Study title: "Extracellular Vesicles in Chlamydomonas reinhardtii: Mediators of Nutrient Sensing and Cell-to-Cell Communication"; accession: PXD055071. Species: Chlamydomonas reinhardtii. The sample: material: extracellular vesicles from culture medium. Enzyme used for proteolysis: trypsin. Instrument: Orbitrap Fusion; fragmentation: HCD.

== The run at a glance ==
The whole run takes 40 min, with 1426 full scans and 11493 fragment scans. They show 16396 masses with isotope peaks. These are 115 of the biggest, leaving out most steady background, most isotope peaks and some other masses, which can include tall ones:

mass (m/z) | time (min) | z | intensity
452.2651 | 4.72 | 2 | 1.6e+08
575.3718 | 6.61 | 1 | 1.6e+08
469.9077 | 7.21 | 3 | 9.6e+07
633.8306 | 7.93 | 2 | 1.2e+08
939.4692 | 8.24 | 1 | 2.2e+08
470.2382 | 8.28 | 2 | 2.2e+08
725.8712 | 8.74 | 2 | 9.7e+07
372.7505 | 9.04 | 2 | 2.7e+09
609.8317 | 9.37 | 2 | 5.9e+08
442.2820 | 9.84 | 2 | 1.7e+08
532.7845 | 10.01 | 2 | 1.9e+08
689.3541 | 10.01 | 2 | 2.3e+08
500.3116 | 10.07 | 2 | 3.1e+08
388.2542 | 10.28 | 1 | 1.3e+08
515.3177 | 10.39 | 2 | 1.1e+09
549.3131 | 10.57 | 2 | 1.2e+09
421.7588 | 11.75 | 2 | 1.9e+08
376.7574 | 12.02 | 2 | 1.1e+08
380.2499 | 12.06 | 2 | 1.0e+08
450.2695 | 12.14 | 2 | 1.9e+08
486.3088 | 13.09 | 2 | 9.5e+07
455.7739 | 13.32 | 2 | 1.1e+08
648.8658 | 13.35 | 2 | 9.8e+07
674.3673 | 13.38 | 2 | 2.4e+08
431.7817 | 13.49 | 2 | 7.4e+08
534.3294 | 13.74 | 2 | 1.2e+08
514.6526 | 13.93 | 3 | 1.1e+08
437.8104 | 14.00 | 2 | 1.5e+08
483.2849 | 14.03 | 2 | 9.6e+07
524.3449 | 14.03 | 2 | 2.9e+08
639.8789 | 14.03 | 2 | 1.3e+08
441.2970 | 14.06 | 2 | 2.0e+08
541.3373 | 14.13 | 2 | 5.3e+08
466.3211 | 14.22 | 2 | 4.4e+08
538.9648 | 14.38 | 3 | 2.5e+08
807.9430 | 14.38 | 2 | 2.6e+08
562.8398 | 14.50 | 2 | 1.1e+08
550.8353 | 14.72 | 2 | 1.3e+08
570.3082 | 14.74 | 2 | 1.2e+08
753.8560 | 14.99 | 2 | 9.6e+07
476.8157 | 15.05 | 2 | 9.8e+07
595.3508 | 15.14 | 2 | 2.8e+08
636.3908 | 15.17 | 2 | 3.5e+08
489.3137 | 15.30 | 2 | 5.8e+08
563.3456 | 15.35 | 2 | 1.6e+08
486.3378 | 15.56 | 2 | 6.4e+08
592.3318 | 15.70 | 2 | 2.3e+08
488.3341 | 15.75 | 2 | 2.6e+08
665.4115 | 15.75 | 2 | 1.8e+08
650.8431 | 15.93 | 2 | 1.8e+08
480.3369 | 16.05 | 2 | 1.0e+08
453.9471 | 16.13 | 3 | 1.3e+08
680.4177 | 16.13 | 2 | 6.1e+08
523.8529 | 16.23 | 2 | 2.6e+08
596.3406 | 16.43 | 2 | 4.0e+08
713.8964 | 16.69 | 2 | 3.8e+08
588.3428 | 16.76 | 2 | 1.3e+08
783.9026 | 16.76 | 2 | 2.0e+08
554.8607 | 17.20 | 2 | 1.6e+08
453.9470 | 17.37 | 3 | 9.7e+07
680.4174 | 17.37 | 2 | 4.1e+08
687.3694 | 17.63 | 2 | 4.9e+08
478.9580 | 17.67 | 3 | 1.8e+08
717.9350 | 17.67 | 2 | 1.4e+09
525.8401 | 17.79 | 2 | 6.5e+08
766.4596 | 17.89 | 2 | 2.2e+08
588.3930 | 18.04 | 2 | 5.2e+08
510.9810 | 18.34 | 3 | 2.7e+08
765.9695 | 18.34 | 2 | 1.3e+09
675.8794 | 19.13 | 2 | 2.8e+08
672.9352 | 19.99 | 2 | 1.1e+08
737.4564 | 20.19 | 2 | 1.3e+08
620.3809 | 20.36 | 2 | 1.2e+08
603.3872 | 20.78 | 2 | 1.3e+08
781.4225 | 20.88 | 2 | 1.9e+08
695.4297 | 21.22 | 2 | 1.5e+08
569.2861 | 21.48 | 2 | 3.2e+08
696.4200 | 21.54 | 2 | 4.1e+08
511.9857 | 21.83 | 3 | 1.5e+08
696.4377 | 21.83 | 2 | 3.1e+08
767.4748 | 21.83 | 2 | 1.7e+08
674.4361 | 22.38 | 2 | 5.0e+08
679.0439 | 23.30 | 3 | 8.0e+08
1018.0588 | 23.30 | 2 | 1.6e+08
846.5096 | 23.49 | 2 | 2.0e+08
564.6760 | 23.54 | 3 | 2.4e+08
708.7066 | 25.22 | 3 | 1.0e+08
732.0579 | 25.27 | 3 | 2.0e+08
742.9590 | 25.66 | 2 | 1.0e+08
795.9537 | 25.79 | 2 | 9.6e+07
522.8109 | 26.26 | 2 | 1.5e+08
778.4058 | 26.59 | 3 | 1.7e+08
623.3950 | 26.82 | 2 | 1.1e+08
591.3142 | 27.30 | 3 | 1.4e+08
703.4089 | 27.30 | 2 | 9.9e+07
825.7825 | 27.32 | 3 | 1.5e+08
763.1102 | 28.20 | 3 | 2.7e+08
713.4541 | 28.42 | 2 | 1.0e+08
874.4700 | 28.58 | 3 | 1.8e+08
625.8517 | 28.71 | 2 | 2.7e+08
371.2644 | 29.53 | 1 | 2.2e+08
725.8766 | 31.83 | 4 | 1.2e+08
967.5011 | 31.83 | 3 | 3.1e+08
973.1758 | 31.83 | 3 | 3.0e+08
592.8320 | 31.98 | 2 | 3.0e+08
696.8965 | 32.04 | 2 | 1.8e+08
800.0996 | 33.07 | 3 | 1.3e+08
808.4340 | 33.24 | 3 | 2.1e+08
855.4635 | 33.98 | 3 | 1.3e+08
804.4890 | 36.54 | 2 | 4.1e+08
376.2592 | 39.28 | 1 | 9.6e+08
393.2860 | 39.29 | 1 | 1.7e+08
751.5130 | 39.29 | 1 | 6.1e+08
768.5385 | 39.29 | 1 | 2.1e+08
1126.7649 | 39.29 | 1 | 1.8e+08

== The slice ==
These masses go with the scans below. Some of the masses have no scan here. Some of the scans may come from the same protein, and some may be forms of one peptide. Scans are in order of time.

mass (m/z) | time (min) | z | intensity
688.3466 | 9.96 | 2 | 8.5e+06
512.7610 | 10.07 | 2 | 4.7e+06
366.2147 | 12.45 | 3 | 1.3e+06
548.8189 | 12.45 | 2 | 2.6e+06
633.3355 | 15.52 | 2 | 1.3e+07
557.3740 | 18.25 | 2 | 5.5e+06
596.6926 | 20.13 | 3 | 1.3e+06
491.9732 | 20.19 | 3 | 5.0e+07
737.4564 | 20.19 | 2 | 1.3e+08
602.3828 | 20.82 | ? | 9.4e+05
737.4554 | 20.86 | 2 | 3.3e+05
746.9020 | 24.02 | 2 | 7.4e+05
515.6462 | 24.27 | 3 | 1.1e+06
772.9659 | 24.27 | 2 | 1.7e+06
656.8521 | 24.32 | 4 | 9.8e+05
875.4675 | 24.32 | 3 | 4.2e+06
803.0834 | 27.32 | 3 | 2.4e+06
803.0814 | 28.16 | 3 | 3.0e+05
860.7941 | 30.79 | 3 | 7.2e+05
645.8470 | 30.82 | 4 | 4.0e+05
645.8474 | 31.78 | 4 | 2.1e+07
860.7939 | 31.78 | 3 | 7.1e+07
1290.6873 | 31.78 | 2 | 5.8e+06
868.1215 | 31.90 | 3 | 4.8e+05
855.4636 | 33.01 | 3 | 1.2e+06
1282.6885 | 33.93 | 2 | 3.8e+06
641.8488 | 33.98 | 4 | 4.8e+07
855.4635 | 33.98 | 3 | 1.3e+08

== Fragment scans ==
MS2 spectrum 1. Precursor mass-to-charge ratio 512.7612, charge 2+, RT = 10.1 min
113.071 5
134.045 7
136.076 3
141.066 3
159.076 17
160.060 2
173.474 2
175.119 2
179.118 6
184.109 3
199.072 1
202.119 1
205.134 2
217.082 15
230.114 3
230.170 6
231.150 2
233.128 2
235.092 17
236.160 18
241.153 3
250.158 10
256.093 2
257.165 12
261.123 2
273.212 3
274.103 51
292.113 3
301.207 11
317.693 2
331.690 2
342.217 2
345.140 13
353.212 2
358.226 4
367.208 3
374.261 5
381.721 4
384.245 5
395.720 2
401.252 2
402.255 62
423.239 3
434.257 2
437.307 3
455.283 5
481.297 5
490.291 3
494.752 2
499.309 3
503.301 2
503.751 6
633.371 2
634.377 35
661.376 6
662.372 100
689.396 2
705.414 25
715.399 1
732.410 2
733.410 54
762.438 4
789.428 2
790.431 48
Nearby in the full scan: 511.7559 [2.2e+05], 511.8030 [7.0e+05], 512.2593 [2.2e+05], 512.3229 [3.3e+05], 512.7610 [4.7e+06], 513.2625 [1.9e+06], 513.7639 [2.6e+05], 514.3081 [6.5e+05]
Explained peaks:
y1 134.045
y2 235.092
y3 292.113
b1 301.207
b2 402.255
b3 499.309
b4 662.372
b5 733.410
b6 790.431
y2-H2O 217.082
y3-H2O 274.103
y4-H2O 345.140
b2-H2O 384.245
b3-H2O 481.297
b5-H2O 715.399
a1 273.212
a2 374.261
a4 634.377
a5 705.414
a6 762.438
precursor-H2O^2+ 503.751
internal GT-H2O 141.066
internal GT 159.076
internal AGT 230.114
internal PY-CO 233.128
internal PY 261.123
immonium Y 136.076
whole tag 230.170
Possible identities:
1. (tmt)-ATPYAGTD, 0.99
Protein: Uncharacterized protein (CHLRE_09g392867v5, A0A2K3DCH9)

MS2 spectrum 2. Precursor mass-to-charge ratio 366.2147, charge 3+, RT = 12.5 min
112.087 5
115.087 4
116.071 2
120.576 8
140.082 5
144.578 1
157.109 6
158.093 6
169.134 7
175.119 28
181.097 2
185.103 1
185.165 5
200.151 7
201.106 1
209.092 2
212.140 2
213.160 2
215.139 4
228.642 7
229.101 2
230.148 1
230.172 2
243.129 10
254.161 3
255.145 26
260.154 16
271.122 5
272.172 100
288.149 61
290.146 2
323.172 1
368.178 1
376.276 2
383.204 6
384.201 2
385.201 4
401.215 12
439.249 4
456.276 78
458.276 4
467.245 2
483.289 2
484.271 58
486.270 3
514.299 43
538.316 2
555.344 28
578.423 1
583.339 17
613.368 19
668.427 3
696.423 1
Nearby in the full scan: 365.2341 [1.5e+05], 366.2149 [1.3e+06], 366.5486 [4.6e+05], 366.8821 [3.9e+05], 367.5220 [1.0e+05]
Explained peaks:
y1 175.119
y2 272.172
y3 401.215
y4 514.299
y5 613.368
b2 288.149
b2^2+ 144.578
b3 385.201
b4 484.271
b5 583.339
b6 696.423
y1-H2O 157.109
y1-NH3 158.093
y2-H2O 254.161
y2-NH3 255.145
y3-H2O 383.204
b2-NH3 271.122
b3-NH3 368.178
b4-NH3 467.245
a2 260.154
a4 456.276
a5 555.344
a6 668.427
internal VI-CO 185.165
internal MP-CO 201.106
internal VI 213.160
internal MP 229.101
immonium R-NH3 112.087
Possible identities:
1. RMPVVIEPR, 0.99
Protein: Uncharacterized protein (CHLRE_09g392867v5, A0A2K3DCH9)

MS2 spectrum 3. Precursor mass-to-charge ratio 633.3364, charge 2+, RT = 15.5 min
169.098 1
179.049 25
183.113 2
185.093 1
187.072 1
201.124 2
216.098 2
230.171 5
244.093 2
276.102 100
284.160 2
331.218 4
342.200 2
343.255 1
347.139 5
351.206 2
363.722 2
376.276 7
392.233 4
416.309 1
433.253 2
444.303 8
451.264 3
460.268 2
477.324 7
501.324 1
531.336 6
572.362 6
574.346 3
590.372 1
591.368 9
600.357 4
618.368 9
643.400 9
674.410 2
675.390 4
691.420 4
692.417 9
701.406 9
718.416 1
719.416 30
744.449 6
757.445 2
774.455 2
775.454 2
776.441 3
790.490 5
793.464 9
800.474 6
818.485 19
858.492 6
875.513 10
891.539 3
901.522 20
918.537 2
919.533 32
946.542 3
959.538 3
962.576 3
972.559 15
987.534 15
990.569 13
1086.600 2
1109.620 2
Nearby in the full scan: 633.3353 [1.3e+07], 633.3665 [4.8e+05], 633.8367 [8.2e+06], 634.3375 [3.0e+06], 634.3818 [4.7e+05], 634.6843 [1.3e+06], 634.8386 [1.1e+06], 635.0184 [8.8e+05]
Explained peaks:
y1 179.049
y2 276.102
y3 347.139
b1 331.218
b2 444.303
b3 531.336
b4 618.368
b5 719.416
b6 818.485
b7 919.533
b8 990.569
b4-H2O 600.357
b5-H2O 701.406
b6-H2O 800.474
b7-H2O 901.522
b8-H2O 972.559
a2 416.309
a4 590.372
a5 691.420
a6 790.490
a7 891.539
a8 962.576
internal AP 169.098
internal IS-H2O 183.113
internal IS 201.124
whole tag 230.171
Possible identities:
1. (tmt)-TISSTVTAPC(cam), 0.99
Protein: Uncharacterized protein (CHLRE_09g392867v5, A0A2K3DCH9)

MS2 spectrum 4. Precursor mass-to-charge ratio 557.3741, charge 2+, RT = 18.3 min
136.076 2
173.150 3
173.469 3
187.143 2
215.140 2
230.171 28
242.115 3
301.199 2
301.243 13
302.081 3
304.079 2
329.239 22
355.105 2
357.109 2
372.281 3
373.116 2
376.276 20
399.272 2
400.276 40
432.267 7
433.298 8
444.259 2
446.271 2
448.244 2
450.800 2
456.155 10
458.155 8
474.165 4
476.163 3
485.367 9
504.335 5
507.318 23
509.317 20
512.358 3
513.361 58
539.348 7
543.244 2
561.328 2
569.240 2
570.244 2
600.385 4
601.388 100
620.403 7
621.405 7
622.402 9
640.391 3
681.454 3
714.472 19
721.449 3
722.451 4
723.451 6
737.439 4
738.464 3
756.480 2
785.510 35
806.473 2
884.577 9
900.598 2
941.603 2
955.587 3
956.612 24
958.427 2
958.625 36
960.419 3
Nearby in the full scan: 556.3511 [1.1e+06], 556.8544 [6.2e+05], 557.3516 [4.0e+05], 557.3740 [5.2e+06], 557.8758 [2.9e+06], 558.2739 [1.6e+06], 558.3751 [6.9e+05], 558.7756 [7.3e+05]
Explained peaks:
y1 376.276
y2 433.298
y3 504.335
y4 601.388
y4^2+ 301.199
y5 714.472
y6 785.510
b1 329.239
b2 400.276
b3 513.361
b5 681.454
a1 301.243
a2 372.281
a3 485.367
whole tag 230.171
Possible identities:
1. (tmt)-VALPAGK(tmt), 0.90
Protein: Uncharacterized protein (CHLRE_09g392867v5, A0A2K3DCH9)

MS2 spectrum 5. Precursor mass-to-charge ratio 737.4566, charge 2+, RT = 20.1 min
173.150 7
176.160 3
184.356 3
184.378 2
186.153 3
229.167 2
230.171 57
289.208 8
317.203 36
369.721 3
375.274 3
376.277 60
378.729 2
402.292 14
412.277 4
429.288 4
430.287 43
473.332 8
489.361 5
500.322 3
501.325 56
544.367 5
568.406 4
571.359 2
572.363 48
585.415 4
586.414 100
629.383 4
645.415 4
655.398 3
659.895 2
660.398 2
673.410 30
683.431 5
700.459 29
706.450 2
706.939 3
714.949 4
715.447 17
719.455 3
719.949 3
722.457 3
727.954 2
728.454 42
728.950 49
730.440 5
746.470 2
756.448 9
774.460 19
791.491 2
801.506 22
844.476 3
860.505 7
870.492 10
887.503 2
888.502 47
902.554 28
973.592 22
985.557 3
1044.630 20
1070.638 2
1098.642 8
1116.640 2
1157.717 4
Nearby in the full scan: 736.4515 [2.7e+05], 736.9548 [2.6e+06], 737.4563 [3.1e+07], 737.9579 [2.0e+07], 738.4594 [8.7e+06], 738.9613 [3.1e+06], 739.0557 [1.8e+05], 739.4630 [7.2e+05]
Explained peaks:
y1 376.277
y2 489.361
y3 586.414
y4 700.459
y5 801.506
y6 902.554
y7 973.592
y8 1044.630
y9 1157.717
b1 317.203
b2 430.287
b3 501.325
b4 572.363
b5 673.410
b6 774.460
b7 888.502
b8 985.557
b9 1098.642
y3-H2O 568.406
y4-NH3 683.431
b2-H2O 412.277
b5-H2O 655.398
b6-H2O 756.448
b7-H2O 870.492
a1 289.208
a2 402.292
a3 473.332
a4 544.367
a5 645.415
a7 860.505
a9 1070.638
precursor-H2O^2+ 728.454
precursor-NH3^2+ 728.950
whole tag 230.171
Possible identities:
1. (tmt)-SLAATTNPLK(tmt), 0.99
Protein: Uncharacterized protein (CHLRE_09g392867v5, A0A2K3DCH9)

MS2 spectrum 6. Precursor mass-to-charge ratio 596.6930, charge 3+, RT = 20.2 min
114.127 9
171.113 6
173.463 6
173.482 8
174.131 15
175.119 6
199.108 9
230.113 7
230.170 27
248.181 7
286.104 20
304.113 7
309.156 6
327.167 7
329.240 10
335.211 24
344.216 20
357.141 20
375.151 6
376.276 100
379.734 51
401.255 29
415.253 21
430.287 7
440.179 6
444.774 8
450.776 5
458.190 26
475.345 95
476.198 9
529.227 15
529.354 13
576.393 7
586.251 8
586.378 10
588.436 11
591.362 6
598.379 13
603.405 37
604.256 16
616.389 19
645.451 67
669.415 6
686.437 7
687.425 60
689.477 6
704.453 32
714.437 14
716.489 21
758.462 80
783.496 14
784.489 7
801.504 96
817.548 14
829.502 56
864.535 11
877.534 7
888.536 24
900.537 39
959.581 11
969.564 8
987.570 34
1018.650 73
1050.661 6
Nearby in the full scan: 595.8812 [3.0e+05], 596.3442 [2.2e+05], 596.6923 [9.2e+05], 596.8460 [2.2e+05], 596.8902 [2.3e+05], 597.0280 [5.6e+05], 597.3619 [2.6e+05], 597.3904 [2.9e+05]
Explained peaks:
y1 376.276
y2 475.345
y3 603.405
y4 704.453
y5 801.504
y5^2+ 401.255
y6 888.536
y6^2+ 444.774
y7 959.581
b2 430.287
b3 529.354
b4 616.389
b5 687.425
b6 758.462
b7 829.502
b8 900.537
b9 987.570
y3-NH3 586.378
y4-H2O 686.437
y4-NH3^2+ 344.216
y5-H2O 783.496
b4-H2O 598.379
b5-H2O 669.415
b9-H2O 969.564
internal PT-CO 171.113
internal PT 199.108
internal TQ 230.113
internal PTQ-H2O 309.156
internal PTQ 327.167
whole tag 230.170
Possible identities:
1. (tmt)-SIVSAAAASPTQVK(tmt), 0.99
Protein: Uncharacterized protein (CHLRE_09g392867v5, A0A2K3DCH9)

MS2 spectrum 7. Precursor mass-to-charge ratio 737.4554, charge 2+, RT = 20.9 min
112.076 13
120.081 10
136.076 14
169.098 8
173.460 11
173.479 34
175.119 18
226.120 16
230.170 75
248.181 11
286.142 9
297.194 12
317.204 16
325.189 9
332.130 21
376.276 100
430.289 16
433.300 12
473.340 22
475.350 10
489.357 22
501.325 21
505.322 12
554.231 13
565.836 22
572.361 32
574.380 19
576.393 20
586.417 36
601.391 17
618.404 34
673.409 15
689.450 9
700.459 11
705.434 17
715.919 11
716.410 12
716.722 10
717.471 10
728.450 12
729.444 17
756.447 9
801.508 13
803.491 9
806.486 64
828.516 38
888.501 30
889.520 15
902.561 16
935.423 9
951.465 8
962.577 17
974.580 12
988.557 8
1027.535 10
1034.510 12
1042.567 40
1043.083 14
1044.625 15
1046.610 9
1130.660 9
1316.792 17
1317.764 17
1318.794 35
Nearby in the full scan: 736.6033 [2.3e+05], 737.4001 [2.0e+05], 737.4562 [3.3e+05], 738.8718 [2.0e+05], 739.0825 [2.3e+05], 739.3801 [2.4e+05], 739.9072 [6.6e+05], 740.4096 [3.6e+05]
Same precursor as scan 5. Recurring here: scan 5's b7, y1, y2, y3, y4, y5, y6 and y8.
Explained peaks:
y1 376.276
y2 489.357
y3 586.417
y4 700.459
y5 801.508
y6 902.561
y8 1044.625
b1 317.204
b2 430.289
b3 501.325
b4 572.361
b5 673.409
b7 888.501
b6-H2O 756.447
precursor-H2O^2+ 728.450
internal NPL 325.189
whole tag 230.170
Possible identities:
1. (tmt)-SLAATTNPLK(tmt), 0.99
Protein: Uncharacterized protein (CHLRE_09g392867v5, A0A2K3DCH9)

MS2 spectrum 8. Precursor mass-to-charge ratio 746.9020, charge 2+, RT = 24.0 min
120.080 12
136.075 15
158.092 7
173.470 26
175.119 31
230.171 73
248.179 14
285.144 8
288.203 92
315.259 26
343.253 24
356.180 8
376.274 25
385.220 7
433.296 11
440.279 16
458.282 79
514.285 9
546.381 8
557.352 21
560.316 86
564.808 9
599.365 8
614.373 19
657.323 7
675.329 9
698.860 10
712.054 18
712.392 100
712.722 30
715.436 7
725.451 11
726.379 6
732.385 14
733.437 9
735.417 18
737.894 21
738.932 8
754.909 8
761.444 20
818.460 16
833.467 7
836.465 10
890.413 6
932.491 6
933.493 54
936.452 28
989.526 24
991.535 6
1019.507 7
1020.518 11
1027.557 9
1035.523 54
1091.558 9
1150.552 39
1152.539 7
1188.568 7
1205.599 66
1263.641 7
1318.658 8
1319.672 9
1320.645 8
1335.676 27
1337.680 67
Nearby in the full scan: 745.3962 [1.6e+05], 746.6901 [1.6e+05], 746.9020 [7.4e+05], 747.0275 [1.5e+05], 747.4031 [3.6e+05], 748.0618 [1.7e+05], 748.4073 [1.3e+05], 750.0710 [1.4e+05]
Explained peaks:
y1 175.119
y2 288.203
y5 560.316
y9 936.452
y10 1035.523
y11 1150.552
b1 343.253
b2 458.282
b3 557.352
b4 614.373
b5 761.444
b6 818.460
b7 933.493
b8 1020.518
b9 1091.558
b10 1205.599
y1-NH3 158.092
y3-NH3 385.220
y6-H2O 657.323
b10-NH3 1188.568
a1 315.259
precursor-H2O^2+ 737.894
immonium F 120.080
whole tag 230.171
Possible identities:
1. (tmt)-IDVGFGN(deam)SANLR, 0.99
Protein: Uncharacterized protein (CHLRE_09g392867v5, A0A2K3DCH9)

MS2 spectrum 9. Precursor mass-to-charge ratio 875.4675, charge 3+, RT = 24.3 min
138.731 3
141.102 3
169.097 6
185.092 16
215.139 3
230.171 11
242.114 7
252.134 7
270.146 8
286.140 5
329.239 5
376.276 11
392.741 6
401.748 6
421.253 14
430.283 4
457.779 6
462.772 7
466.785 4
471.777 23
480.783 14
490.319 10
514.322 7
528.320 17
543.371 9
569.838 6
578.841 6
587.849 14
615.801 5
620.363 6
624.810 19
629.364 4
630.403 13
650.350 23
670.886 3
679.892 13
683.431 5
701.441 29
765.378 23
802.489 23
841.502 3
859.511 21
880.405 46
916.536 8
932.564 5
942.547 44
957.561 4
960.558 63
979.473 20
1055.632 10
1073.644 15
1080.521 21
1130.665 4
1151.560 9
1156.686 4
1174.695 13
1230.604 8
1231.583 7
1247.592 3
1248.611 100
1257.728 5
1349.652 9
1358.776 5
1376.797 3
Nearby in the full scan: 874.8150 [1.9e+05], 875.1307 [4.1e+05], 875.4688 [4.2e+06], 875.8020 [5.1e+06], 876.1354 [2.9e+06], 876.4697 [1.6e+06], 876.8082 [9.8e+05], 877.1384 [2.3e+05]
Explained peaks:
y1 376.276
y2 490.319
y3 650.350
y4 765.378
y5 880.405
y6 979.473
y7 1080.521
y8 1151.560
y9 1248.611
y9^2+ 624.810
y10 1349.652
b1 329.239
b2 430.283
b3 543.371
b4 630.403
b5 701.441
b6 802.489
b7 859.511
b8 960.558
b9 1073.644
b10 1174.695
b12 1376.797
y9-H2O 1230.604
y9-NH3 1231.583
y9-H2O^2+ 615.801
b5-H2O 683.431
b7-H2O 841.502
b8-H2O 942.547
b9-H2O 1055.632
b10-H2O 1156.686
b11-H2O 1257.728
b12-H2O 1358.776
a8 932.564
internal PA-CO 141.102
internal PA 169.097
internal TL 215.139
internal TPA-H2O 252.134
internal TPA 270.146
whole tag 230.171
Possible identities:
1. (tmt)-VTLSATGTITTTPATVDDC(cam)NK(tmt), 0.99
Protein: Uncharacterized protein (CHLRE_09g392867v5, A0A2K3DCH9)

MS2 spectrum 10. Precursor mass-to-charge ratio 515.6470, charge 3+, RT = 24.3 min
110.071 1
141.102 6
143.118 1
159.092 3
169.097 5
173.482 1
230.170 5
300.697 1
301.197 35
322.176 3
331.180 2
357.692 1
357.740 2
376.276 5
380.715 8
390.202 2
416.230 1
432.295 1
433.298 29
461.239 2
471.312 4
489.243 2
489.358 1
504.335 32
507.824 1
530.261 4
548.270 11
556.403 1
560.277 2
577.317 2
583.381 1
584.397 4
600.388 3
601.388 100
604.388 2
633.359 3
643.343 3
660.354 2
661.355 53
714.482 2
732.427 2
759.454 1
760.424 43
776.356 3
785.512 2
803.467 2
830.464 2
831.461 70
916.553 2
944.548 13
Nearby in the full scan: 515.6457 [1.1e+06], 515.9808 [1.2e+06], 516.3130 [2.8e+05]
Relative to scan 4, this peptide measures about 431.19 Da heavier. Shared peaks include scan 4's y1, y2, y3, y4, y4^2+ and y6. Moved by the same mass: scan 4's b1 to 760.424 (b5 here), b2 to 831.461 (b6 here), b3 to 944.548 (b7 here).
Explained peaks:
y1 376.276
y2 433.298
y3 504.335
y4 601.388
y4^2+ 301.197
y5^2+ 357.740
y6 785.512
b1 390.202
b2 461.239
b3 548.270
b4 661.355
b5 760.424
b6 831.461
b7 944.548
y4-H2O 583.381
b3-H2O 530.261
b4-H2O 643.343
a4 633.359
a5 732.427
a6 803.467
a7 916.553
internal PA-CO 141.102
internal PA 169.097
whole tag 230.170
Possible identities:
1. (tmt)-C(cam)ASLVALPAGK(tmt), 0.99
Protein: Uncharacterized protein (CHLRE_09g392867v5, A0A2K3DCH9)

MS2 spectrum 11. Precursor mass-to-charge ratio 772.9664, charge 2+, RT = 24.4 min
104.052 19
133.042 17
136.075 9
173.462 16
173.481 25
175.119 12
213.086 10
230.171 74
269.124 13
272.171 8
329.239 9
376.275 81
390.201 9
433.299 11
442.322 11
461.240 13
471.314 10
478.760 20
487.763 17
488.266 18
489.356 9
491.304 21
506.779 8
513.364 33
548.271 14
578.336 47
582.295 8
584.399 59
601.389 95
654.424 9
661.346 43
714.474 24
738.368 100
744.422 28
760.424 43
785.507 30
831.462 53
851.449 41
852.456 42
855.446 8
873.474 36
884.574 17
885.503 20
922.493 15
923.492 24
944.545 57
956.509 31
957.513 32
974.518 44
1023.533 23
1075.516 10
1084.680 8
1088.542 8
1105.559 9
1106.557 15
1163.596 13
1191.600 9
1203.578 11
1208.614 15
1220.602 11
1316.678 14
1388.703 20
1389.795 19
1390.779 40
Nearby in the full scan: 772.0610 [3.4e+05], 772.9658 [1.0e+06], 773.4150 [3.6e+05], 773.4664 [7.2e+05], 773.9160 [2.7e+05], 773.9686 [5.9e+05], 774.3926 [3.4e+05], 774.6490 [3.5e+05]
Same neutral mass as scan 10, at another charge and at about the same time. Shared peaks include scan 10's b4, b5, b6, b7, y1, y2, y4 and y6.
Explained peaks:
y1 376.275
y2 433.299
y4 601.389
y5 714.474
y6 785.507
y7 884.574
y9 1084.680
b1 390.201
b2 461.240
b3 548.271
b4 661.346
b5 760.424
b6 831.462
b7 944.545
immonium C(cam) 133.042
whole tag 230.171
Possible identities:
1. (tmt)-C(cam)ASLVALPAGK(tmt), 0.99
Protein: Uncharacterized protein (CHLRE_09g392867v5, A0A2K3DCH9)

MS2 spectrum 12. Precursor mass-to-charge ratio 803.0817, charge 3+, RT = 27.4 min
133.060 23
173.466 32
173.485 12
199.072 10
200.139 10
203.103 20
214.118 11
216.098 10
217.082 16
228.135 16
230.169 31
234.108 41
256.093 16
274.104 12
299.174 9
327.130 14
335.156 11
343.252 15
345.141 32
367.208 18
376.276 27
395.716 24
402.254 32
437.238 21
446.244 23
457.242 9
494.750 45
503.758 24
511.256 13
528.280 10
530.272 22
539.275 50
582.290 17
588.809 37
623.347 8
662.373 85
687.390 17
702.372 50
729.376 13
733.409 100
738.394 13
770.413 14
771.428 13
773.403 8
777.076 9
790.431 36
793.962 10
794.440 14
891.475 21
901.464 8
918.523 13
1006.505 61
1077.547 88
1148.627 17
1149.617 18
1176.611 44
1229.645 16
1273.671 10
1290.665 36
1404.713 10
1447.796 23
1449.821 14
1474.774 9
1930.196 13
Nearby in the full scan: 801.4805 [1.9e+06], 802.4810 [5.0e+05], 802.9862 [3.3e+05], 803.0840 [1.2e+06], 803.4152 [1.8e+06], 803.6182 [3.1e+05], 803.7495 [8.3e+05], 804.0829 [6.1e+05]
Relative to scan 1, this peptide measures about 1382.72 Da heavier. Shared peaks include scan 1's b2, b4, b5 and b6.
Explained peaks:
y1 133.060
y2 234.108
y3 335.156
b2 402.254
b4 662.373
b5 733.409
b6 790.431
b7 891.475
b8 1006.505
b9 1077.547
b10 1176.611
b11 1290.665
b13 1474.774
y2-H2O 216.098
y2-NH3 217.082
internal NI-CO 200.139
internal TT 203.103
internal VN 214.118
internal NI 228.135
internal GTD-H2O 256.093
internal GTD 274.104
internal NIA 299.174
internal AGTD 345.141
whole tag 230.169
Possible identities:
1. (tmt)-ATPYAGTDAVNIAAANSLAATTN, 0.99
Protein: Uncharacterized protein (CHLRE_09g392867v5, A0A2K3DCH9)

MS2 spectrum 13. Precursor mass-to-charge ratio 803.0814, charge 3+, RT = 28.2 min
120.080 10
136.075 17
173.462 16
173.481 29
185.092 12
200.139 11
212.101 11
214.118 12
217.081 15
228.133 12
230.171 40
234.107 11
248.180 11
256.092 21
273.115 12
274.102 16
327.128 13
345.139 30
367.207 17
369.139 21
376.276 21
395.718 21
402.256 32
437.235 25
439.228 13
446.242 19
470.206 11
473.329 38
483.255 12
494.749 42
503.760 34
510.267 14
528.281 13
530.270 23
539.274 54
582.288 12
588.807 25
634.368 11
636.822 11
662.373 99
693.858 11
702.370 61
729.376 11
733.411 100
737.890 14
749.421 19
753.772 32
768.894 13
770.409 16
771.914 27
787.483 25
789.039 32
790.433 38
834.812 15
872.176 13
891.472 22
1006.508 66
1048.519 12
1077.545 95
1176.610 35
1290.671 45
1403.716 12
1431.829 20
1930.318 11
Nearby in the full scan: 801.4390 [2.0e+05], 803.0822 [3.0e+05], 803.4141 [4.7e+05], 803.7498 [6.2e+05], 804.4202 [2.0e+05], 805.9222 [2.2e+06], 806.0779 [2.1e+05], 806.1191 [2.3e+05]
The same precursor as scan 12. Shared peaks include that scan's b5, b6, b7, b8, b9, b10, b11 and y2.
Explained peaks:
y2 234.107
b2 402.256
b4 662.373
b5 733.411
b6 790.433
b7 891.472
b8 1006.508
b9 1077.545
b10 1176.610
b11 1290.671
y2-NH3 217.081
internal AAA 214.118
internal GTD-H2O 256.092
internal GTD 274.102
internal AGTD 345.139
immonium Y 136.075
whole tag 230.171
Possible identities:
1. (tmt)-ATPYAGTDAVNIAAANSLAATTN, 0.99
Protein: Uncharacterized protein (CHLRE_09g392867v5, A0A2K3DCH9)

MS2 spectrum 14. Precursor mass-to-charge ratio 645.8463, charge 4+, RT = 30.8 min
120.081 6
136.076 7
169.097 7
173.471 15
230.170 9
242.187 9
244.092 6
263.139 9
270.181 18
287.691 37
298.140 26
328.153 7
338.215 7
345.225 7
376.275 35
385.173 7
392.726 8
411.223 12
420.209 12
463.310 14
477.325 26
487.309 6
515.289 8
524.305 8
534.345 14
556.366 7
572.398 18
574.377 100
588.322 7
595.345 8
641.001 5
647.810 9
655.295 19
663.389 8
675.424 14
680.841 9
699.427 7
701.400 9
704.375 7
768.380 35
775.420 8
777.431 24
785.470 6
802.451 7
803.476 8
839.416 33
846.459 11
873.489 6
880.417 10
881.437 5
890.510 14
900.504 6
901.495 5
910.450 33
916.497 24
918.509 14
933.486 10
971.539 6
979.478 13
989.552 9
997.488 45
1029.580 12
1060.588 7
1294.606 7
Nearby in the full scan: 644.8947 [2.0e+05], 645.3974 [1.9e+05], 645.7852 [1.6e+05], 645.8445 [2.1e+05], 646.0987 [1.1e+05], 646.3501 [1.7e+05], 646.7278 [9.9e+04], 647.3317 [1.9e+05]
Explained peaks:
y1 376.275
y2 477.325
y3 574.377
y3^2+ 287.691
y4 675.424
y4^2+ 338.215
y6 803.476
y7 918.509
y8 989.552
y9 1060.588
b3 655.295
b4 768.380
b5 839.416
b6 910.450
b7 997.488
b10 1294.606
y3-H2O 556.366
y6-H2O 785.470
y7-H2O 900.504
y8-H2O 971.539
b5-CH4SO 775.420
b6-CH4SO 846.459
b7-CH4SO 933.486
b7-H2O 979.478
internal PA 169.097
internal ADG 244.092
internal PAE 298.140
internal SPAE 385.173
internal PAEI 411.223
internal PAEIL 524.305
internal PAEILA 595.345
immonium Y 136.076
whole tag 230.170
Possible identities:
1. (tmt)-M(ox)YDLAASPAEILAADGATPTK(tmt), 0.99
Protein: Uncharacterized protein (CHLRE_09g392867v5, A0A2K3DCH9)

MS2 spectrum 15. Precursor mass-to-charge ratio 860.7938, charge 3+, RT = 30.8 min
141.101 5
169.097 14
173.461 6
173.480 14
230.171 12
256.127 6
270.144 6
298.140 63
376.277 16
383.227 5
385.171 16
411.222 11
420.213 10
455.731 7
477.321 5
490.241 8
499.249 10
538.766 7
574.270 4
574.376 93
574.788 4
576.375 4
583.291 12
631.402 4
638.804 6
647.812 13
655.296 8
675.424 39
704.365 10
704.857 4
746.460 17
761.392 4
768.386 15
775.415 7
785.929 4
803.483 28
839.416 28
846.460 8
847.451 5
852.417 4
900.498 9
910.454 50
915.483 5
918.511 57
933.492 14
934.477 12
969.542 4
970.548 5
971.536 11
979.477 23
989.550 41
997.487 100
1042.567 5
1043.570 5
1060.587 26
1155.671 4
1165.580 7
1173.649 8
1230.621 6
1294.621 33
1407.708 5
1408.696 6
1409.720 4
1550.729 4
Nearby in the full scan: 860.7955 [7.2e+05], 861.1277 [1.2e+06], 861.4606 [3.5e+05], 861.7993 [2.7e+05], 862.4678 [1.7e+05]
Same neutral mass as scan 14, at another charge and at about the same time. The peaks in common include scan 14's y1, y2, y3, y4, y6, y7, y8 and y9.
Explained peaks:
y1 376.277
y2 477.321
y3 574.376
y4 675.424
y5 746.460
y6 803.483
y7 918.511
y8 989.550
y9 1060.587
b3 655.296
b4 768.386
b5 839.416
b6 910.454
b7 997.487
b9 1165.580
b10 1294.621
b11 1407.708
y7-H2O 900.498
y8-H2O 971.536
y9-H2O 1042.567
y9-NH3 1043.570
y10-H2O 1155.671
b5-CH4SO 775.415
b6-CH4SO 846.460
b7-CH4SO 933.492
b7-H2O 979.477
b10-CH4SO 1230.621
internal PA-CO 141.101
internal PA 169.097
internal ASP 256.127
internal ATP 270.144
internal PAE 298.140
internal SPAE 385.171
internal PAEI 411.222
whole tag 230.171
Possible identities:
1. (tmt)-M(ox)YDLAASPAEILAADGATPTK(tmt), 0.99
Protein: Uncharacterized protein (CHLRE_09g392867v5, A0A2K3DCH9)

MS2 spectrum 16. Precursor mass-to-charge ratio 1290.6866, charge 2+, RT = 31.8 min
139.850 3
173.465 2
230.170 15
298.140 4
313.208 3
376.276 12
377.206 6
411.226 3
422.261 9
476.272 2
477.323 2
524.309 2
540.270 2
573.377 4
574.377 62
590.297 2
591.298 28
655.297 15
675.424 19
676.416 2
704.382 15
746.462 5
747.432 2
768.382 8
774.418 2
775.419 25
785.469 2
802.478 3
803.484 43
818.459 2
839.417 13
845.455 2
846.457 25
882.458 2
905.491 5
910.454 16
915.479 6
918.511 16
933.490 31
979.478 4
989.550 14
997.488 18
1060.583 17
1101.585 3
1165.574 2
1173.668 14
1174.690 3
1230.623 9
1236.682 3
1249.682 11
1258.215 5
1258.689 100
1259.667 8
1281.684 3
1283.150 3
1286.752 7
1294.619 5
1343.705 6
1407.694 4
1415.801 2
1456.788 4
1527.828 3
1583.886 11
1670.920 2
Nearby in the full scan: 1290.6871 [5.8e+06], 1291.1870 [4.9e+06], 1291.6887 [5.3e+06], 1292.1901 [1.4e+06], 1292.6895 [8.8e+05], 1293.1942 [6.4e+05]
The same neutral mass as scan 15, in a different charge state. Shared peaks include scan 15's y2, y3, y4, y5, y6, y7, y8 and y9.
Explained peaks:
y1 376.276
y2 477.323
y3 574.377
y4 675.424
y5 746.462
y6 803.484
y7 918.511
y8 989.550
y9 1060.583
y10 1173.668
y11 1286.752
y12 1415.801
y14 1583.886
y15 1670.920
b1 377.206
b2 540.270
b3 655.297
b4 768.382
b5 839.417
b6 910.454
b7 997.488
b9 1165.574
b10 1294.619
b11 1407.694
y6-H2O 785.469
b2-CH4SO 476.272
b3-CH4SO 591.298
b4-CH4SO 704.382
b5-CH4SO 775.419
b6-CH4SO 846.457
b7-CH4SO 933.490
b7-H2O 979.478
b9-CH4SO 1101.585
b10-CH4SO 1230.623
b11-CH4SO 1343.705
b12-CH4SO 1456.788
b13-CH4SO 1527.828
a6 882.458
precursor-CH4SO^2+ 1258.689
precursor-H2O^2+ 1281.684
internal PAE 298.140
internal PAEI 411.226
internal PAEIL 524.309
whole tag 230.170
Possible identities:
1. (tmt)-M(ox)YDLAASPAEILAADGATPTK(tmt), 0.99
Protein: Uncharacterized protein (CHLRE_09g392867v5, A0A2K3DCH9)

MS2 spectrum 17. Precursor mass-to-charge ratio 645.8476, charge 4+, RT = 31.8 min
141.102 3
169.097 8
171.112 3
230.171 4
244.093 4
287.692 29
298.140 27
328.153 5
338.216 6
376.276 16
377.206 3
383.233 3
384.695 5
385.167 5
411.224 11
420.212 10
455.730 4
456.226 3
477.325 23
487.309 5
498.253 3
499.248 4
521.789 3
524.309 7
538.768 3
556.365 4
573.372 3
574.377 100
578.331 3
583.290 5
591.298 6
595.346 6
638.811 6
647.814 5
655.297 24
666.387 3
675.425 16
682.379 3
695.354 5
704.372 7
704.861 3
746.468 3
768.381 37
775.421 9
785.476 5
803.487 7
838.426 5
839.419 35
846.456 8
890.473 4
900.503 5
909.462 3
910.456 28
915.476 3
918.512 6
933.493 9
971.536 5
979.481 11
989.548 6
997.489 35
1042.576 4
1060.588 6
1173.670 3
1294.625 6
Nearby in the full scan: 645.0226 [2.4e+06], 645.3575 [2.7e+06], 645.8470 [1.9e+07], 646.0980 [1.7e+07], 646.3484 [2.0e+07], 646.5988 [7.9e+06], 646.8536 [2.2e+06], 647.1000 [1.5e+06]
Same neutral mass as scan 15, in a different charge state. Recurring here: that scan's y2, y3, y4, y5, y6, y7, y8 and y9.
Explained peaks:
y1 376.276
y2 477.325
y3 574.377
y3^2+ 287.692
y4 675.425
y4^2+ 338.216
y5 746.468
y6 803.487
y7 918.512
y8 989.548
y9 1060.588
y10 1173.670
b1 377.206
b3 655.297
b4 768.381
b5 839.419
b6 910.456
b7 997.489
b10 1294.625
y3-H2O 556.365
y6-H2O 785.476
y7-H2O 900.503
y8-H2O 971.536
y9-H2O 1042.576
y9-H2O^2+ 521.789
y10-H2O^2+ 578.331
b3-CH4SO 591.298
b5-CH4SO 775.421
b6-CH4SO 846.456
b7-CH4SO 933.493
b7-H2O 979.481
internal PA-CO 141.102
internal PA 169.097
internal ADG 244.093
internal PAE 298.140
internal PAEI 411.224
internal PAEIL 524.309
internal PAEILA 595.346
whole tag 230.171
Possible identities:
1. (tmt)-M(ox)YDLAASPAEILAADGATPTK(tmt), 0.99
Protein: Uncharacterized protein (CHLRE_09g392867v5, A0A2K3DCH9)

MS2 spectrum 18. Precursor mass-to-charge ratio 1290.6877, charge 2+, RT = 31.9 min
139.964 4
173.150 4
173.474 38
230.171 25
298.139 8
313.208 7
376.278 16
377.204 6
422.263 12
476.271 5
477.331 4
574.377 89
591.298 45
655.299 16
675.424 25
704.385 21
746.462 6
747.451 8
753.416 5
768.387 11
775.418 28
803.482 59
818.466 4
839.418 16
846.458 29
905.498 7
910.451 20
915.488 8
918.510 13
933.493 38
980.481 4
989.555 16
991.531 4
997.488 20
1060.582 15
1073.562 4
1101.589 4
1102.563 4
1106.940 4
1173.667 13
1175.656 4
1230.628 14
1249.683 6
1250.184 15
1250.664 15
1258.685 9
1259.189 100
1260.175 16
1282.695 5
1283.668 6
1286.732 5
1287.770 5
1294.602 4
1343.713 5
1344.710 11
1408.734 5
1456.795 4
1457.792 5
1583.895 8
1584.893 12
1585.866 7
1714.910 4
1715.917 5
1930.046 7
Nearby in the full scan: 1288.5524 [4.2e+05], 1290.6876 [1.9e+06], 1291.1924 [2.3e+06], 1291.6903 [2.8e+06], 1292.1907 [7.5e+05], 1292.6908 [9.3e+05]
The same neutral mass as scan 17, in a different charge state and at about the same time. Recurring here: that scan's y3, y4, y5, y6, y7, y8, y9 and y10.
Explained peaks:
y1 376.278
y2 477.331
y3 574.377
y4 675.424
y5 746.462
y6 803.482
y7 918.510
y8 989.555
y9 1060.582
y10 1173.667
y11 1286.732
y14 1583.895
b1 377.204
b3 655.299
b4 768.387
b5 839.418
b6 910.451
b7 997.488
b10 1294.602
b2-CH4SO 476.271
b3-CH4SO 591.298
b4-CH4SO 704.385
b5-CH4SO 775.418
b6-CH4SO 846.458
b7-CH4SO 933.493
b10-CH4SO 1230.628
b11-CH4SO 1343.713
b12-CH4SO 1456.795
precursor-CH4SO^2+ 1258.685
internal PAE 298.139
whole tag 230.171
b12-CH4SO isotope 1457.792
y14 isotope 1584.893
Possible identities:
1. (tmt)-M(ox)YDLAASPAEILAADGATPTK(tmt), 0.99
Protein: Uncharacterized protein (CHLRE_09g392867v5, A0A2K3DCH9)

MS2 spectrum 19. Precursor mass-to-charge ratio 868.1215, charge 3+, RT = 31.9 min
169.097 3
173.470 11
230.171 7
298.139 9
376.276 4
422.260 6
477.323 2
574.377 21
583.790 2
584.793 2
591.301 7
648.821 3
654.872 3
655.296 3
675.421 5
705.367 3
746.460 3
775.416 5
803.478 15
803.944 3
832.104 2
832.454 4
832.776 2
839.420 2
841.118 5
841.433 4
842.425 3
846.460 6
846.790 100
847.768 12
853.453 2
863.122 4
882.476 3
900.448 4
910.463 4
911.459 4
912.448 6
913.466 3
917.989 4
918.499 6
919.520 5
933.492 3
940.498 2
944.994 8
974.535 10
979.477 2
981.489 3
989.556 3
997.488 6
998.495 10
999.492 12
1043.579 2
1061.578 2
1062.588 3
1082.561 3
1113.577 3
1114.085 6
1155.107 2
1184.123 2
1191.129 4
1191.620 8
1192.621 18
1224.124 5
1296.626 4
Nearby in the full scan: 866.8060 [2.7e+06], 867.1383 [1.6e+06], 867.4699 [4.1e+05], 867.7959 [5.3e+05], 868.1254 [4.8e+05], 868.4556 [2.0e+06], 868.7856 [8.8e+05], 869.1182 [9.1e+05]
Compared with scan 17, this peptide measures about 21.98 Da heavier. The peaks in common include that scan's b6, b7, y1, y2, y3, y4, y5 and y6. Shifted by that mass: that scan's y7 to 940.498, y9 to 1082.561.
Explained peaks:
y1 376.276
y2 477.323
y3 574.377
y4 675.421
y5 746.460
y6 803.478
y7 940.498
y9 1082.561
y11^2+ 654.872
y16^2+ 882.476
y17^2+ 917.989
y18^2+ 974.535
y20^2+ 1113.577
b3 655.296
b5 839.420
b6 910.463
b7 997.488
b3-CH4SO 591.301
b5-CH4SO 775.416
b6-CH4SO 846.460
b7-CH4SO 933.492
b7-H2O 979.477
precursor-CH4SO^3+ 846.790
internal PAE 298.139
whole tag 230.171
b6 isotope 911.459
y17^2+ isotope 918.499
y20^2+ isotope 1114.085
Possible identities:
1. (tmt)-M(ox)YDLAASPAEILAADGATPTK(tmt) with a sodium ion in place of a proton (+21.982 Da); the site is not settled, 0.90
Protein: Uncharacterized protein (CHLRE_09g392867v5, A0A2K3DCH9)

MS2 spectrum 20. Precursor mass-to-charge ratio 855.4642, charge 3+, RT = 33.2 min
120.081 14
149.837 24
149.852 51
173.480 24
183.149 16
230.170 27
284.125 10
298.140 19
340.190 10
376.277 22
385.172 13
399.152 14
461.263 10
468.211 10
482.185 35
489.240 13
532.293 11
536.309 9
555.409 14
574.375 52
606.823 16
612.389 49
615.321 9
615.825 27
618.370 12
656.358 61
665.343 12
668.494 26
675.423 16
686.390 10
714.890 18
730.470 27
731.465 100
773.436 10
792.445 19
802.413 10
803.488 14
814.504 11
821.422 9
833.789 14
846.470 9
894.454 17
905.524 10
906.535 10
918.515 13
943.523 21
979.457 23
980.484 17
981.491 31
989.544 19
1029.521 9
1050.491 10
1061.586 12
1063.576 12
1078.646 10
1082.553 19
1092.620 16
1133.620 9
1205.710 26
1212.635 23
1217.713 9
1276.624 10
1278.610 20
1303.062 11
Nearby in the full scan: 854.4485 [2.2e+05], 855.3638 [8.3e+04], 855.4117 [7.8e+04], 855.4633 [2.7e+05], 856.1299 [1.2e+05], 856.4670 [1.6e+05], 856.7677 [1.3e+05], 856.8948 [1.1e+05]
Compared with scan 14, the neutral mass is about 15.99 Da lighter. The peaks in common include scan 14's y1, y3, y4, y6, y7 and y8. Shifted by that mass: scan 14's b6 to 894.454, b7 to 981.491, b10 to 1278.610.
Explained peaks:
y1 376.277
y3 574.375
y4 675.423
y6 803.488
y7 918.515
y8 989.544
y14^2+ 792.445
b6 894.454
b7 981.491
b10 1278.610
whole tag 230.170
Possible identities:
1. (tmt)-MYDLAASPAEILAADGATPTK(tmt), 0.90
Protein: Uncharacterized protein (CHLRE_09g392867v5, A0A2K3DCH9)

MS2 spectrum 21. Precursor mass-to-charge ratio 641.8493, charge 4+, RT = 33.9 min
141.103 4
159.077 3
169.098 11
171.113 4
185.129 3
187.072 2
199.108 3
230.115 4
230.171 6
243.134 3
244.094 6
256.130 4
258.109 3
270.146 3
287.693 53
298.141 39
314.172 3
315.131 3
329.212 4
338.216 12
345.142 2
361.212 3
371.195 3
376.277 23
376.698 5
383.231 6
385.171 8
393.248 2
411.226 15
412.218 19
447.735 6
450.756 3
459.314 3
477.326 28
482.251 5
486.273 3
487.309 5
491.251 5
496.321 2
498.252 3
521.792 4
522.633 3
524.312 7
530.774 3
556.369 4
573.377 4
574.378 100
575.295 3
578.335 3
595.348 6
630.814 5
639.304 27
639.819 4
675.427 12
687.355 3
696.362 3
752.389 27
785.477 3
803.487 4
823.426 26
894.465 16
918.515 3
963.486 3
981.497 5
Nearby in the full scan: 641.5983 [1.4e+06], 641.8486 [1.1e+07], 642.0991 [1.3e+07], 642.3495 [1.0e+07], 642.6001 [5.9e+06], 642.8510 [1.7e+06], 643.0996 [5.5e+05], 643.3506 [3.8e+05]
Same neutral mass as scan 20, in a different charge state. Recurring here: that scan's b6, b7, y1, y3, y4, y6 and y7.
Explained peaks:
y1 376.277
y2 477.326
y3 574.378
y3^2+ 287.693
y4 675.427
y4^2+ 338.216
y6 803.487
y7 918.515
b1 361.212
b3 639.304
b4 752.389
b5 823.426
b6 894.465
b7 981.497
y2-H2O 459.314
y3-H2O 556.369
y4-H2O^2+ 329.212
y6-H2O 785.477
y7-H2O^2+ 450.756
y8-H2O^2+ 486.273
y9-H2O^2+ 521.792
y10-H2O^2+ 578.335
b7-H2O 963.486
internal PA-CO 141.103
internal AS 159.077
internal PA 169.098
internal TP-CO 171.113
internal LA 185.129
internal AD 187.072
internal TP 199.108
internal AAS 230.115
internal EI 243.134
internal ADG 244.094
internal ASP 256.130
internal AAD 258.109
internal ATP 270.146
internal PAE 298.141
internal AEI 314.172
internal AADG 315.131
internal DGAT 345.142
internal DLAA 371.195
internal SPAE 385.171
internal PAEI 411.226
internal PAEIL 524.312
internal PAEILA 595.348
whole tag 230.171
Possible identities:
1. (tmt)-MYDLAASPAEILAADGATPTK(tmt), 0.99
Protein: Uncharacterized protein (CHLRE_09g392867v5, A0A2K3DCH9)

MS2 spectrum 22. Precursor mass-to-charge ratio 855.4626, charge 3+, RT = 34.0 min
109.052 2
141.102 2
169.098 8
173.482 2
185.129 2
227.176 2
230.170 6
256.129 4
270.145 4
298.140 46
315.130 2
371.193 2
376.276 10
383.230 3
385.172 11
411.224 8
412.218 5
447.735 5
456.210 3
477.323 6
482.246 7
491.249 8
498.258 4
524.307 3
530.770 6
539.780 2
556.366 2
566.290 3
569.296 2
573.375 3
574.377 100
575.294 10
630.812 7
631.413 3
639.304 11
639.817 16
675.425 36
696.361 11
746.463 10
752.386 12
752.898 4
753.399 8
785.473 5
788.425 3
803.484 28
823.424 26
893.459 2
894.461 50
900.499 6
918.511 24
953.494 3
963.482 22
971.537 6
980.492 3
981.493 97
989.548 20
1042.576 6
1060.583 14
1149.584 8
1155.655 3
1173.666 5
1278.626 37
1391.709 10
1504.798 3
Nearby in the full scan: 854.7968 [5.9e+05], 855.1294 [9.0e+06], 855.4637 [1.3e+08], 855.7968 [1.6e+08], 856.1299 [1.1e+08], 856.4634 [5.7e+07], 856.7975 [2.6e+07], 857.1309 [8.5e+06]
Same neutral mass as scan 21, at another charge and at about the same time. Recurring here: scan 21's b6, b7, y1, y2, y3, y4, y6 and y7.
Explained peaks:
y1 376.276
y2 477.323
y3 574.377
y4 675.425
y5 746.463
y6 803.484
y7 918.511
y8 989.548
y9 1060.583
y10 1173.666
b3 639.304
b4 752.386
b5 823.424
b6 894.461
b7 981.493
b9 1149.584
b10 1278.626
b11 1391.709
b12 1504.798
y3-H2O 556.366
y6-H2O 785.473
y7-H2O 900.499
y8-H2O 971.537
y9-H2O 1042.576
y10-H2O 1155.655
b7-H2O 963.482
a7 953.494
internal PA-CO 141.102
internal PA 169.098
internal LA 185.129
internal IL 227.176
internal ASP 256.129
internal ATP 270.145
internal PAE 298.140
internal AADG 315.130
internal DLAA 371.193
internal SPAE 385.172
internal PAEI 411.224
internal PAEIL 524.307
whole tag 230.170
Possible identities:
1. (tmt)-MYDLAASPAEILAADGATPTK(tmt), 0.99
Protein: Uncharacterized protein (CHLRE_09g392867v5, A0A2K3DCH9)

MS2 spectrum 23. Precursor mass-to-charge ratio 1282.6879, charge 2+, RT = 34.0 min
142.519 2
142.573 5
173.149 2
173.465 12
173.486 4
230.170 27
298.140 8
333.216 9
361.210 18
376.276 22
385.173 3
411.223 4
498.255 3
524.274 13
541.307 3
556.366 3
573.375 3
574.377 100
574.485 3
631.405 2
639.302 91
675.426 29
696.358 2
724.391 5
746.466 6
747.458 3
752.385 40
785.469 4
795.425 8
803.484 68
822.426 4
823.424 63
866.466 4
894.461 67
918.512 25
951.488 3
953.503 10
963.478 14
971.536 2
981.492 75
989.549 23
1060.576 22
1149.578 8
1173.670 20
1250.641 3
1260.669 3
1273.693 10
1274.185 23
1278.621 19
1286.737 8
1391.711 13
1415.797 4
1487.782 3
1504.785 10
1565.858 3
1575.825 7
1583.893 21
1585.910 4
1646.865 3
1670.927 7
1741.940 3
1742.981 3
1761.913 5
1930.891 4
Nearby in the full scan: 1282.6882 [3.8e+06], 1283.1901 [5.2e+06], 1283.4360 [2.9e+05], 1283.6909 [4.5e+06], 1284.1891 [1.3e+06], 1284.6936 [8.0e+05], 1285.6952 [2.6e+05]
The same neutral mass as scan 22, in a different charge state and at about the same time. Shared peaks include scan 22's y3, y4, y5, y6, y7, y8, y9 and y10.
Explained peaks:
y1 376.276
y3 574.377
y4 675.426
y5 746.466
y6 803.484
y7 918.512
y8 989.549
y9 1060.576
y10 1173.670
y12 1415.797
y14 1583.893
y15 1670.927
y16 1741.940
b1 361.210
b2 524.274
b3 639.302
b4 752.385
b5 823.424
b6 894.461
b7 981.492
b9 1149.578
b10 1278.621
b11 1391.711
b12 1504.785
b13 1575.825
b14 1646.865
b15 1761.913
y3-H2O 556.366
y6-H2O 785.469
y8-H2O 971.536
y14-H2O 1565.858
b7-H2O 963.478
a1 333.216
a4 724.391
a5 795.425
a6 866.466
a7 953.503
precursor-H2O^2+ 1273.693
precursor-NH3^2+ 1274.185
internal PAE 298.140
internal SPAE 385.173
internal PAEI 411.223
whole tag 230.170
Possible identities:
1. (tmt)-MYDLAASPAEILAADGATPTK(tmt), 0.99
Protein: Uncharacterized protein (CHLRE_09g392867v5, A0A2K3DCH9)

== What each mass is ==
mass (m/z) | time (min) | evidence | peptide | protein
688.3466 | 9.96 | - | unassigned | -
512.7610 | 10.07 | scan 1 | (tmt)-ATPYAGTD | Uncharacterized protein (A0A2K3DCH9)
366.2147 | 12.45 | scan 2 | RMPVVIEPR | Uncharacterized protein (A0A2K3DCH9)
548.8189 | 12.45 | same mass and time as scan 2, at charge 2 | RMPVVIEPR | Uncharacterized protein (A0A2K3DCH9)
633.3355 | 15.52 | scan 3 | (tmt)-TISSTVTAPC(cam) | Uncharacterized protein (A0A2K3DCH9)
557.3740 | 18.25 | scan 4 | (tmt)-VALPAGK(tmt) | Uncharacterized protein (A0A2K3DCH9)
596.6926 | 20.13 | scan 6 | (tmt)-SIVSAAAASPTQVK(tmt) | Uncharacterized protein (A0A2K3DCH9)
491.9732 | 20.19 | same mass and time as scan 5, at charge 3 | (tmt)-SLAATTNPLK(tmt) | Uncharacterized protein (A0A2K3DCH9)
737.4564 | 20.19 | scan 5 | (tmt)-SLAATTNPLK(tmt) | Uncharacterized protein (A0A2K3DCH9)
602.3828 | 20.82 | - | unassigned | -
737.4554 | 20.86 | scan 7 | (tmt)-SLAATTNPLK(tmt) | Uncharacterized protein (A0A2K3DCH9)
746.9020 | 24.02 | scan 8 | (tmt)-IDVGFGN(deam)SANLR | Uncharacterized protein (A0A2K3DCH9)
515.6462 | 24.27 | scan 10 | (tmt)-C(cam)ASLVALPAGK(tmt) | Uncharacterized protein (A0A2K3DCH9)
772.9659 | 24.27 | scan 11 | (tmt)-C(cam)ASLVALPAGK(tmt) | Uncharacterized protein (A0A2K3DCH9)
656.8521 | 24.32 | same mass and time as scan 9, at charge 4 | (tmt)-VTLSATGTITTTPATVDDC(cam)NK(tmt) | Uncharacterized protein (A0A2K3DCH9)
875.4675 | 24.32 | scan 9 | (tmt)-VTLSATGTITTTPATVDDC(cam)NK(tmt) | Uncharacterized protein (A0A2K3DCH9)
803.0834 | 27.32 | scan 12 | (tmt)-ATPYAGTDAVNIAAANSLAATTN | Uncharacterized protein (A0A2K3DCH9)
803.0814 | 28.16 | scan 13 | (tmt)-ATPYAGTDAVNIAAANSLAATTN | Uncharacterized protein (A0A2K3DCH9)
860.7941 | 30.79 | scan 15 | (tmt)-M(ox)YDLAASPAEILAADGATPTK(tmt) | Uncharacterized protein (A0A2K3DCH9)
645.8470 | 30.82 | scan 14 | (tmt)-M(ox)YDLAASPAEILAADGATPTK(tmt) | Uncharacterized protein (A0A2K3DCH9)
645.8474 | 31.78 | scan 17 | (tmt)-M(ox)YDLAASPAEILAADGATPTK(tmt) | Uncharacterized protein (A0A2K3DCH9)
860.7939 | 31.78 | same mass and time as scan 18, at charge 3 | (tmt)-M(ox)YDLAASPAEILAADGATPTK(tmt) | Uncharacterized protein (A0A2K3DCH9)
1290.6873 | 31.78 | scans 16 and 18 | (tmt)-M(ox)YDLAASPAEILAADGATPTK(tmt) | Uncharacterized protein (A0A2K3DCH9)
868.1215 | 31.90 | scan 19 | (tmt)-M(ox)YDLAASPAEILAADGATPTK(tmt) with a sodium ion in place of a proton (+21.982 Da) (unlocalised) | Uncharacterized protein (A0A2K3DCH9)
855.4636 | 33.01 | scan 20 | (tmt)-MYDLAASPAEILAADGATPTK(tmt) | Uncharacterized protein (A0A2K3DCH9)
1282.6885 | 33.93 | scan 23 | (tmt)-MYDLAASPAEILAADGATPTK(tmt) | Uncharacterized protein (A0A2K3DCH9)
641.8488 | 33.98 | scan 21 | (tmt)-MYDLAASPAEILAADGATPTK(tmt) | Uncharacterized protein (A0A2K3DCH9)
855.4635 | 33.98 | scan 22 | (tmt)-MYDLAASPAEILAADGATPTK(tmt) | Uncharacterized protein (A0A2K3DCH9)

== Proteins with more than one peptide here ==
- Scans 1, 2, 3, 4, 5, 6, 7, 8, 9, 10, 11, 12, 13, 14, 15, 16, 17, 18, 19, 20, 21, 22 and 23: 11 peptides of Uncharacterized protein (CHLRE_09g392867v5, A0A2K3DCH9). These scans cover residues 2723-2731, 2769-2779, 2869-2889, 2945-2956, 2991-3025, 3055-3080 and 3141-3150 of its 4389 residues.